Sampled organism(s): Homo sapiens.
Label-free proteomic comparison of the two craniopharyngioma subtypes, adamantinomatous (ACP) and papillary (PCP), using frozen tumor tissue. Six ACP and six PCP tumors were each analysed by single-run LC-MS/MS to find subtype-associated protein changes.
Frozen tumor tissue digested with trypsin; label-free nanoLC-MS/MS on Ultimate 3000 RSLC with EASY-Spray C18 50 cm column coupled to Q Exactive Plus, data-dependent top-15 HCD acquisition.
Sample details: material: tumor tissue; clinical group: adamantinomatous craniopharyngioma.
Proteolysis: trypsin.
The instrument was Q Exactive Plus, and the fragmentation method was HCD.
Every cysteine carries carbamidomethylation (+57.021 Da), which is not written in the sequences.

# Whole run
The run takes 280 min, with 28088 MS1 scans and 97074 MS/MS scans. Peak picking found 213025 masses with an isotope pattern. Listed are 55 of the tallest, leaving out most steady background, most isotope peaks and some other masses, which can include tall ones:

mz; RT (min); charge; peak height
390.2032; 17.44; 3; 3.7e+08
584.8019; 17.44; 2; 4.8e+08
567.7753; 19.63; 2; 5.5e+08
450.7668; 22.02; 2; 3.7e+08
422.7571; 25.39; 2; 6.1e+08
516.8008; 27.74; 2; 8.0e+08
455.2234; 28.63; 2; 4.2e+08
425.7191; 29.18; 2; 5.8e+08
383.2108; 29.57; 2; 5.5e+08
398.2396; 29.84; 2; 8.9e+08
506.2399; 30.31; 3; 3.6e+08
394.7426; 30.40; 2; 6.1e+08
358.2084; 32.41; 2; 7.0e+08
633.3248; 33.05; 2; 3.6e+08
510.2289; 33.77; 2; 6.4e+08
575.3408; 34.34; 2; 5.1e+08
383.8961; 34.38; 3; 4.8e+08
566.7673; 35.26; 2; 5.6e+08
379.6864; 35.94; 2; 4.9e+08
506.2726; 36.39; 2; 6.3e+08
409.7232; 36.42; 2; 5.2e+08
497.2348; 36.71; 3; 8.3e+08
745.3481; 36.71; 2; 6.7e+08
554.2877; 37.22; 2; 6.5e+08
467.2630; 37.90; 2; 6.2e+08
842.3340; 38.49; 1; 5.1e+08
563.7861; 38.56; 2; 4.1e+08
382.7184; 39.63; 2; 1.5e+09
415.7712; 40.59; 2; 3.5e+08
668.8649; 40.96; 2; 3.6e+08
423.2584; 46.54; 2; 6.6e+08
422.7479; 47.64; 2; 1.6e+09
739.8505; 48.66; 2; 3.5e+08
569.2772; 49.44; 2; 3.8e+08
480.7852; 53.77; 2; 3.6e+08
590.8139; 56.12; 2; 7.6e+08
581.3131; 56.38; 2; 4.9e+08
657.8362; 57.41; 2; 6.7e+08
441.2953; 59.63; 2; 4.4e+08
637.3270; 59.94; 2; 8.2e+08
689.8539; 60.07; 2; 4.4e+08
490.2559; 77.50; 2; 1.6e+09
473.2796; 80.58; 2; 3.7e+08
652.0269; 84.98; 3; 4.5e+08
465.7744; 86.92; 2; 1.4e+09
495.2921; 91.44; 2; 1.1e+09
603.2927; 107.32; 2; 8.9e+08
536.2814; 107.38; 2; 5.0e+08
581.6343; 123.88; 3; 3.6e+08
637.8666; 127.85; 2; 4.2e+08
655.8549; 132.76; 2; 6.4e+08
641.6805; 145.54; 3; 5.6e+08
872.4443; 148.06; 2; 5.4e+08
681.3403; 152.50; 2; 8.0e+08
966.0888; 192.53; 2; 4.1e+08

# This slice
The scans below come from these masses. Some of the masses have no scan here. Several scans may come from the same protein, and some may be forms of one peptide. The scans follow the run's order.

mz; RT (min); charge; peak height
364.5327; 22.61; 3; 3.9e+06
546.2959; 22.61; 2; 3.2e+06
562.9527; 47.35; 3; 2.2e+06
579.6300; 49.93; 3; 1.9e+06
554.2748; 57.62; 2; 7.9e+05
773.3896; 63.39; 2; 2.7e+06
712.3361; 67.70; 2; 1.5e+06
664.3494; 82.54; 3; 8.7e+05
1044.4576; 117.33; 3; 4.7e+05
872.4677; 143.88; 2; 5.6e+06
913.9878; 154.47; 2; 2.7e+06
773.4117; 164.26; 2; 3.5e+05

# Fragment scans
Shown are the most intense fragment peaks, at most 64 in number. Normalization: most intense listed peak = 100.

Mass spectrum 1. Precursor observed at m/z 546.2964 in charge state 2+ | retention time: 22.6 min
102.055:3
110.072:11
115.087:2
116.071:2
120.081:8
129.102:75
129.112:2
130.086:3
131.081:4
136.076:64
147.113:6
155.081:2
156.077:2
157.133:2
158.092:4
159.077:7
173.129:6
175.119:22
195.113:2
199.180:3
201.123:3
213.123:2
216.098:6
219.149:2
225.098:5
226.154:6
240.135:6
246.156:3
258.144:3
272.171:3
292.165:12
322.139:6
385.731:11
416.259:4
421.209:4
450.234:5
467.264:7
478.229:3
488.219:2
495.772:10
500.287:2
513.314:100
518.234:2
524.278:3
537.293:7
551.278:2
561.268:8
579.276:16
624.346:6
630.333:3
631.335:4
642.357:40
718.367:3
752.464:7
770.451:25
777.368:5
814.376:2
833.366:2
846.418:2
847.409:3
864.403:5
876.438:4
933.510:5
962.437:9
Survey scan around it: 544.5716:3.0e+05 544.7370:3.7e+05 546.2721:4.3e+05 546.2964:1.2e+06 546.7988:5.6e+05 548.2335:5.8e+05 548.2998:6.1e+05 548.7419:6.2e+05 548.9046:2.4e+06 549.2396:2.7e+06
Candidate: TGYKEPGIAR 0.99
Protein: Slit homolog 1 protein (SLIT1, O75093)
Identified fragments: 102.055 (imm E), 129.112 (imm R), 131.081 (a2), 136.076 (imm Y), 155.081 (internal-PG), 158.092 (y1-NH3), 159.077 (b2), 175.119 (y1), 240.135 (internal-KE-H2O), 246.156 (y2), 258.144 (internal-KE), 292.165 (internal-YK), 322.139 (b3), 385.731 (y7 2+), 416.259 (y4), 421.209 (internal-YKE), 450.234 (b4), 467.264 (y8 2+), 478.229 (internal-GYKE), 495.772 (y9 2+), 513.314 (y5), 537.293 (precursor-H2O 2+), 551.278 (a5), 561.268 (b5-H2O), 579.276 (b5), 624.346 (y6-H2O), 642.357 (y6), 770.451 (y7), 933.510 (y8)

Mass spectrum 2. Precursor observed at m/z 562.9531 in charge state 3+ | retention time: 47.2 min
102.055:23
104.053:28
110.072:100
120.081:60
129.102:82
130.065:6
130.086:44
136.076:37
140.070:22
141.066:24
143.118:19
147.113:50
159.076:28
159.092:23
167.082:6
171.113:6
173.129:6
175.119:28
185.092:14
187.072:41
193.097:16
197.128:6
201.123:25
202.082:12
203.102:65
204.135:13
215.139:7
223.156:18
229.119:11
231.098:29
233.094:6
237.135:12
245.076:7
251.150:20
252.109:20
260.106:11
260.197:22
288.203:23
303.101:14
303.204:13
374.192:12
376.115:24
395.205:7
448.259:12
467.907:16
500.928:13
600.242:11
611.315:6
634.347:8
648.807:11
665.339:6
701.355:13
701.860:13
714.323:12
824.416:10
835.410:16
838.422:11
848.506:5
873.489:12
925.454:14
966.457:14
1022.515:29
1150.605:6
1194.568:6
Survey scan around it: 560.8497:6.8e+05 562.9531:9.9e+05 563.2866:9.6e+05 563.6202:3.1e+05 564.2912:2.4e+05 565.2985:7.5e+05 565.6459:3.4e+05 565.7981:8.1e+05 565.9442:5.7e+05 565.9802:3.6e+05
Candidate: GEVHNKPSGFWGMIK 0.99
Protein: Golgi pH regulator A (GPR89A, B7ZAQ6)
Identified fragments: 102.055 (imm E), 104.053 (imm M), 110.072 (imm H), 120.081 (imm F), 129.102 (y1-H2O), 130.086 (y1-NH3), 147.113 (y1), 159.076 (a2), 159.092 (imm W), 167.082 (internal-PS-H2O), 185.092 (internal-PS), 187.072 (b2), 201.123 (internal-EV-CO), 229.119 (internal-EV), 237.135 (internal-VH), 252.109 (internal-HN), 260.197 (y2), 448.259 (y4), 467.907 (y12 3+), 500.928 (y13 3+), 634.347 (y5), 648.807 (b12 2+), 665.339 (b6), 701.355 (y12 2+), 701.860 (y12 2+ isotope), 714.323 (b13 2+), 838.422 (y7), 925.454 (y8), 1022.515 (y9), 1150.605 (y10)

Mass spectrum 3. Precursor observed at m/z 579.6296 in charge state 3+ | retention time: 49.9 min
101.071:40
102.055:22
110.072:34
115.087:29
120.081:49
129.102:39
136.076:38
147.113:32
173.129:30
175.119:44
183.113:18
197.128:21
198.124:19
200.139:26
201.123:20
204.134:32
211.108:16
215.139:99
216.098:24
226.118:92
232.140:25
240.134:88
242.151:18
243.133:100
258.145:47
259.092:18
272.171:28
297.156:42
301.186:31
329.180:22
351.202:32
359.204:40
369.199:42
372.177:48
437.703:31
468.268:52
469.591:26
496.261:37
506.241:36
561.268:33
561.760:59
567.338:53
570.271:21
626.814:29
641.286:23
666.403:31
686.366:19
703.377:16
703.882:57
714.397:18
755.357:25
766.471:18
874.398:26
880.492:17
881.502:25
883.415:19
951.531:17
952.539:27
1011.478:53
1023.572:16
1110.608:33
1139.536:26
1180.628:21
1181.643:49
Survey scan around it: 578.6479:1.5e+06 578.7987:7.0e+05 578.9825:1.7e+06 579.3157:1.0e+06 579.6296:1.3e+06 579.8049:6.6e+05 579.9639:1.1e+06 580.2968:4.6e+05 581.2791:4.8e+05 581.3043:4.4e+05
Candidate: LEELIQGAQCVHSPR 0.99
Protein: Superkiller complex protein 2 (SKIC2, Q15477)
Identified fragments: 101.071 (imm Q), 102.055 (imm E), 110.072 (imm H), 175.119 (y1), 215.139 (a2), 243.133 (b2), 272.171 (y2), 359.204 (y3), 372.177 (b3), 496.261 (y4), 506.241 (y9 2+), 561.268 (y10-H2O 2+), 561.760 (y10-NH3 2+), 570.271 (y10 2+), 626.814 (y11 2+), 755.357 (y6), 883.415 (y7), 1011.478 (y9), 1139.536 (y10)

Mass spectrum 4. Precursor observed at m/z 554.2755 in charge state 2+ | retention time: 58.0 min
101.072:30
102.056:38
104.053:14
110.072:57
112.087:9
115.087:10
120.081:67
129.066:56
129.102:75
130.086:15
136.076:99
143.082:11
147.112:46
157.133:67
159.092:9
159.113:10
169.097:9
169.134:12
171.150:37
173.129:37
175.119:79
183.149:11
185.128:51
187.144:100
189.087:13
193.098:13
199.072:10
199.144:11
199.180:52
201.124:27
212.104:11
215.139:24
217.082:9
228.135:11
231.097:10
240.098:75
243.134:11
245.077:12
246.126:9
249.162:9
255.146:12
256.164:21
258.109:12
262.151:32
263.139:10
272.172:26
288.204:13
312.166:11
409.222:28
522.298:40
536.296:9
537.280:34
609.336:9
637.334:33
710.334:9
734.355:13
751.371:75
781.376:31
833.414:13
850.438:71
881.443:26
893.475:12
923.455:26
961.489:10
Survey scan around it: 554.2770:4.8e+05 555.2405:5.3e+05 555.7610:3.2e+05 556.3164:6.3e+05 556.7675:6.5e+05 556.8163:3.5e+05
Candidate: EQVNDLFSR 0.99
Protein: General transcription factor II-I (GTF2I, P78347) (or a close relative)
Identified fragments: 101.072 (imm Q), 102.056 (a1), 112.087 (imm R-NH3), 120.081 (imm F), 175.119 (y1), 240.098 (b2-H2O), 258.109 (b2), 262.151 (y2), 409.222 (y3), 522.298 (y4), 637.334 (y5), 734.355 (y6-NH3), 751.371 (y6), 833.414 (y7-NH3), 850.438 (y7), 961.489 (y8-NH3)

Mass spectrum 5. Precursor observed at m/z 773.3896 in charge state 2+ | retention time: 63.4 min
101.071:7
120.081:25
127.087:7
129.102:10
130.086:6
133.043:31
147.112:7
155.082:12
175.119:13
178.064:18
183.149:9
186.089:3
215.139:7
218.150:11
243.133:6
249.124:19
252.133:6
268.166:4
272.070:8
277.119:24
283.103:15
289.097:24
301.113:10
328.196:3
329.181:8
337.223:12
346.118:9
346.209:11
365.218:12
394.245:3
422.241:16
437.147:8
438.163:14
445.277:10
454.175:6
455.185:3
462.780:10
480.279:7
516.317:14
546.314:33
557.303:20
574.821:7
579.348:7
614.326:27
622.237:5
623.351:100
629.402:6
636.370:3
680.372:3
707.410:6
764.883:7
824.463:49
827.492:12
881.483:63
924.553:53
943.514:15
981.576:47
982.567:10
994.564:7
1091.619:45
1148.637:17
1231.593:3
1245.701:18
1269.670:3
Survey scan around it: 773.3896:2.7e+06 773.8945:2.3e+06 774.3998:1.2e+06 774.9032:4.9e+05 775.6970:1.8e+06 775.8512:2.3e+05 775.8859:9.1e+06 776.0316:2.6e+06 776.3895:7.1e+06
Candidate: FECQGPPTLAVQAK 0.99
Protein: Slit homolog 1 protein (SLIT1, O75093)
Identified fragments: 101.071 (imm Q), 120.081 (imm F), 129.102 (y1-H2O), 130.086 (y1-NH3), 133.043 (imm C(cam)), 147.112 (y1), 218.150 (y2), 249.124 (a2), 252.133 (internal-GPP), 277.119 (b2), 328.196 (y3-H2O), 329.181 (y3-NH3), 346.118 (internal-CQG), 346.209 (y3), 437.147 (b3), 445.277 (y4), 462.780 (y9 2+), 480.279 (internal-PPTLA), 516.317 (y5), 546.314 (y11-H2O 2+), 579.348 (internal-PPTLAV), 622.237 (b5), 629.402 (y6), 764.883 (precursor-NH3 2+), 827.492 (y8), 924.553 (y9), 981.576 (y10), 1091.619 (y11-H2O), 1269.670 (y12)

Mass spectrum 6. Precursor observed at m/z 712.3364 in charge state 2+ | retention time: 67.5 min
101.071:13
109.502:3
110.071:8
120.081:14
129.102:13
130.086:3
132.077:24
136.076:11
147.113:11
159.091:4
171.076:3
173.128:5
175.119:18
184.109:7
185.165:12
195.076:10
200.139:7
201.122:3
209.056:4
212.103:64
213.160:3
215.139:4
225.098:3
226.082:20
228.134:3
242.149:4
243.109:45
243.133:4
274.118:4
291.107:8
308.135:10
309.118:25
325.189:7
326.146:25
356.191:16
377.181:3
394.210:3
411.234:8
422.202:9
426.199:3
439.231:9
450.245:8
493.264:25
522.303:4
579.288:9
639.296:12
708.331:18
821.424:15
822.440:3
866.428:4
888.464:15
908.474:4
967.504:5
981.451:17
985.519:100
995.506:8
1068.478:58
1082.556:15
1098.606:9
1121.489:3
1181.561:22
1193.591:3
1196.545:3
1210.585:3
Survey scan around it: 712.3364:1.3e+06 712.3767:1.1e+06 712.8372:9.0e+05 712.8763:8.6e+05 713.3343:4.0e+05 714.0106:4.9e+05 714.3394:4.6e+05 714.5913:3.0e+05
Candidate: NQISCIEEGAFR 0.99
Protein: Slit homolog 1 protein (SLIT1, O75093)
Identified fragments: 101.071 (imm Q), 120.081 (imm F), 175.119 (y1), 225.098 (b2-H2O), 226.082 (b2-NH3), 243.109 (b2), 356.191 (b3), 426.199 (b4-NH3), 450.245 (y4), 579.288 (y5), 708.331 (y6), 981.451 (y8), 1068.478 (y9), 1181.561 (y10)
Another precursor seems to contribute: NPNLPPETVDSLK, charge 2, m/z 712.37; its peaks: 147.113 (y1), 212.103 (b2), 326.146 (b3), 439.231 (b4), 888.464 (y8), 985.519 (y9), 1098.606 (y10)

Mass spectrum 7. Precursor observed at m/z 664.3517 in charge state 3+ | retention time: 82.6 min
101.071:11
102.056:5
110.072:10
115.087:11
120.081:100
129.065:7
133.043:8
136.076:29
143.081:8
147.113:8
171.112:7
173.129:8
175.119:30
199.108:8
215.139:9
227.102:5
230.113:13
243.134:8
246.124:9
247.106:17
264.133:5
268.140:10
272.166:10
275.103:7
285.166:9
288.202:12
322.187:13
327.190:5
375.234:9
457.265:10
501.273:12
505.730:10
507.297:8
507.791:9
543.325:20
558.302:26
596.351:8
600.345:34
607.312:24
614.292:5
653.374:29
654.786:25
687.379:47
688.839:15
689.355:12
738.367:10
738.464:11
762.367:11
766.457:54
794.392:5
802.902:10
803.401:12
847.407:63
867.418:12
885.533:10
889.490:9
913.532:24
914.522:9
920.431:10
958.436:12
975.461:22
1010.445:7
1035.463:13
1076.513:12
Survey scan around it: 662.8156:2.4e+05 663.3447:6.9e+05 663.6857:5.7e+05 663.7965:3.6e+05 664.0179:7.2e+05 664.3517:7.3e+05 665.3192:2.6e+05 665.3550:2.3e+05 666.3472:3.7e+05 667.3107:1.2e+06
Candidate: QRPTIGLFTQCSGPASLR selected as M+2 0.99
Protein: Slit homolog 1 protein (SLIT1, O75093)
Identified fragments: 101.071 (a1), 120.081 (imm F), 133.043 (imm C(cam)), 171.112 (internal-IG), 175.119 (y1), 199.108 (internal-PT), 215.139 (internal-TI), 230.113 (internal-TQ), 268.140 (b2-NH3), 272.166 (y5 2+), 285.166 (b2), 288.202 (y2), 327.190 (b6 2+), 375.234 (y3), 457.265 (b8 2+), 507.791 (b9 2+), 543.325 (y5), 596.351 (b5), 600.345 (y6), 653.374 (b6), 687.379 (y7), 688.839 (y13-NH3 2+), 738.464 (a7), 766.457 (b7), 847.407 (y8), 885.533 (a8), 913.532 (b8), 958.436 (y9-NH3), 975.461 (y9), 1076.513 (y10)

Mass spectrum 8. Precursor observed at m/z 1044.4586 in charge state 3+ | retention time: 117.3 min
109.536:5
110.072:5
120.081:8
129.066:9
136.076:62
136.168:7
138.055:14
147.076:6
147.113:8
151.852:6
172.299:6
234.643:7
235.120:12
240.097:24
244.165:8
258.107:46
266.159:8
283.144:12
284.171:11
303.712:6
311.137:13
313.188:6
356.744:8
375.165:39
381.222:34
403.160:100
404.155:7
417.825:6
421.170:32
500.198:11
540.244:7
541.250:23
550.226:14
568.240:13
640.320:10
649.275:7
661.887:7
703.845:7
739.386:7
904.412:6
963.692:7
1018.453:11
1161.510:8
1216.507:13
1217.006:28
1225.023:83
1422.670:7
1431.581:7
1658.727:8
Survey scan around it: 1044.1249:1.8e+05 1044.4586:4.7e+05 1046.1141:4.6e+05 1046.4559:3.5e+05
Candidate: EQYFIPGTEDYQLNSECNSDVVCPHK selected as M+2 0.90
Protein: Slit homolog 1 protein (SLIT1, O75093)
Identified fragments: 110.072 (imm H), 120.081 (imm F), 136.076 (imm Y), 147.113 (y1), 235.120 (internal-PH), 240.097 (b2-H2O), 258.107 (b2), 266.159 (y2-H2O), 283.144 (internal-YF-CO), 284.171 (y2), 311.137 (internal-YF), 381.222 (y3), 403.160 (b3-H2O), 421.170 (b3), 500.198 (internal-PGTED), 540.244 (a4), 541.250 (y4), 550.226 (b4-H2O), 568.240 (b4), 640.320 (y5), 739.386 (y6), 1216.507 (y21-NH3 2+), 1217.006 (y21-NH3 2+ isotope), 1225.023 (y21 2+), 1431.581 (y12), 1658.727 (y14)

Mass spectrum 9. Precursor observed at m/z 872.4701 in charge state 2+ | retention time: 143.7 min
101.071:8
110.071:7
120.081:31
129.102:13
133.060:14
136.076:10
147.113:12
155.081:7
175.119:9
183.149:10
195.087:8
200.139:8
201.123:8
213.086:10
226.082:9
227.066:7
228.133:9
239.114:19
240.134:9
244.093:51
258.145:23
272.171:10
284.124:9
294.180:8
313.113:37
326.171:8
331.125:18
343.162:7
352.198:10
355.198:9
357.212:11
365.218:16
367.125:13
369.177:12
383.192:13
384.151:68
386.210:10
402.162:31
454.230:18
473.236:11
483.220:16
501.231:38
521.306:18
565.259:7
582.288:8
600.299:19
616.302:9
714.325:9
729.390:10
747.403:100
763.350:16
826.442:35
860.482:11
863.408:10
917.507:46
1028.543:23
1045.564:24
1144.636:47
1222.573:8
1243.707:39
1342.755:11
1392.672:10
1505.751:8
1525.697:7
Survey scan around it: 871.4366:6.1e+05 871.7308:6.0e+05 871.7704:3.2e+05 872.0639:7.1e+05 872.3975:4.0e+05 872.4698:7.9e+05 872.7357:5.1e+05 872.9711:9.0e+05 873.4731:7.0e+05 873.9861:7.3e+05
Candidate: DQSAVVVQGLPEGVAFK 0.99
Protein: General transcription factor II-I (GTF2I, P78347)
Identified fragments: 101.071 (imm Q), 120.081 (imm F), 129.102 (y1-H2O), 147.113 (y1), 200.139 (internal-VQ-CO), 226.082 (b2-H2O), 227.066 (b2-NH3), 228.133 (internal-VQ), 240.134 (internal-SAV-H2O), 244.093 (b2), 258.145 (internal-SAV), 284.124 (internal-PEG), 294.180 (y2), 313.113 (b3-H2O), 331.125 (b3), 357.212 (internal-SAVV), 365.218 (y3), 383.192 (internal-PEGV), 384.151 (b4-H2O), 402.162 (b4), 454.230 (internal-PEGVA), 473.236 (a5), 483.220 (b5-H2O), 501.231 (b5), 521.306 (y5), 582.288 (b6-H2O), 600.299 (b6), 729.390 (y7-H2O), 747.403 (y7), 860.482 (y8), 917.507 (y9), 1028.543 (y10-NH3), 1045.564 (y10), 1144.636 (y11), 1243.707 (y12)

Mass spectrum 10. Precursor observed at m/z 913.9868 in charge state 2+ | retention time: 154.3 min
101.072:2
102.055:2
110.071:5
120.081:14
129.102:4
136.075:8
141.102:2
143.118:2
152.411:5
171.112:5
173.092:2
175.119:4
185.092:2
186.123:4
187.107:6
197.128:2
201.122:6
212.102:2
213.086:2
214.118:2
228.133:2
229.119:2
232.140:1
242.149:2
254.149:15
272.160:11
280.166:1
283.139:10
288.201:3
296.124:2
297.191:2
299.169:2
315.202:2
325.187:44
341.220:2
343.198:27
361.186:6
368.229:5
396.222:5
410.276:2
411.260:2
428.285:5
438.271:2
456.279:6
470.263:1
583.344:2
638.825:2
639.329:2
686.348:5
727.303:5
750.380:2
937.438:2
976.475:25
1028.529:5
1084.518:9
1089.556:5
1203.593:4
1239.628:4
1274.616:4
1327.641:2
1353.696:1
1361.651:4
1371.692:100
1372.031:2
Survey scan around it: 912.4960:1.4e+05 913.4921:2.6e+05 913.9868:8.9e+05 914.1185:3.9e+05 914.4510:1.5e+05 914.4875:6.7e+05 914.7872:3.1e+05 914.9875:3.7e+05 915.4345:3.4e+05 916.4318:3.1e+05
Candidate: GLTAIPANLPETMTEIR 0.99
Protein: Slit homolog 1 protein (SLIT1, O75093)
Identified fragments: 102.055 (imm E), 143.118 (a2), 171.112 (b2), 173.092 (internal-TA), 175.119 (y1), 228.133 (internal-NL), 254.149 (b3-H2O), 272.160 (b3), 283.139 (internal-PAN), 288.201 (y2), 299.169 (internal-ANL), 315.202 (a4), 325.187 (b4-H2O), 343.198 (b4), 396.222 (internal-IPAN), 428.285 (a5), 438.271 (b5-H2O), 456.279 (b5), 686.348 (y12 2+), 750.380 (y6), 976.475 (y8), 1089.556 (y9), 1203.593 (y10), 1371.692 (y12)

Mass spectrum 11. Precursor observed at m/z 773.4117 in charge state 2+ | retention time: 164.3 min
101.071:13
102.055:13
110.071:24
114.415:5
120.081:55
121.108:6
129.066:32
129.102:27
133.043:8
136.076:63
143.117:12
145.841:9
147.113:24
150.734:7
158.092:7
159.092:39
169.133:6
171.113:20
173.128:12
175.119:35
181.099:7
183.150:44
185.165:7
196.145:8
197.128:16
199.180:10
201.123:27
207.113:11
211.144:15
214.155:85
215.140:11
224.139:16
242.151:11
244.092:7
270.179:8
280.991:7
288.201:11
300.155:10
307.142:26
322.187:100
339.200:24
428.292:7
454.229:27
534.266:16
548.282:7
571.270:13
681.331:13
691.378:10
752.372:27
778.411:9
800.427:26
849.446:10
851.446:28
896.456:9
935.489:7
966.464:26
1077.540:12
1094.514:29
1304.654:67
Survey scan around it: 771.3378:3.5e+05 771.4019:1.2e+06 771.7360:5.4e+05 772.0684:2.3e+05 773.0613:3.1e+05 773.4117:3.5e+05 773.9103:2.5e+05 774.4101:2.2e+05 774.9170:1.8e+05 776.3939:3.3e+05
Candidate: QIPLQDVAFPDFR 0.90
Protein: Slit homolog 1 protein (SLIT1, O75093)
Identified fragments: 101.071 (a1), 120.081 (imm F), 143.117 (internal-VA-CO), 158.092 (y1-NH3), 171.113 (internal-VA), 175.119 (y1), 183.150 (internal-IP-CO), 211.144 (internal-IP), 214.155 (a2), 224.139 (b2-H2O), 242.151 (b2), 244.092 (internal-QD), 322.187 (y2), 339.200 (b3), 454.229 (internal-PLQD), 534.266 (y4), 681.331 (y5), 752.372 (y6), 851.446 (y7), 966.464 (y8), 1094.514 (y9), 1304.654 (y11)

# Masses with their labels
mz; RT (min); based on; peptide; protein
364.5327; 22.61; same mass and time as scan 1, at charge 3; TGYKEPGIAR; SLIT1
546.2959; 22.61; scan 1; TGYKEPGIAR; SLIT1
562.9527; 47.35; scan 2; GEVHNKPSGFWGMIK; GPR89A
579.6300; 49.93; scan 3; LEELIQGAQCVHSPR; SKIC2
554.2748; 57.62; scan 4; EQVNDLFSR; GTF2I (or a close relative)
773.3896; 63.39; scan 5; FECQGPPTLAVQAK; SLIT1
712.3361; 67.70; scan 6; NQISCIEEGAFR; SLIT1
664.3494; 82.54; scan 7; QRPTIGLFTQCSGPASLR selected as M+2; SLIT1
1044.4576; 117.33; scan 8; EQYFIPGTEDYQLNSECNSDVVCPHK selected as M+2; SLIT1
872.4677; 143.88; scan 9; DQSAVVVQGLPEGVAFK; GTF2I
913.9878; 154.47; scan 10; GLTAIPANLPETMTEIR; SLIT1
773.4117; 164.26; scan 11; QIPLQDVAFPDFR; SLIT1

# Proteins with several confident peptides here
- Scans 1, 5, 6, 7, 8, 10 and 11: 7 peptides of Slit homolog 1 protein (SLIT1, O75093). These scans cover residues 167-178, 232-249, 299-315, 491-516, 706-718, 883-892 and 912-925 of its 1534 residues.
- Scans 4 and 9: 2 peptides of General transcription factor II-I (GTF2I, P78347). These scans cover residues 144-160 and 870-878 of its 998 residues. 1 of the peptides could also come from a close relative.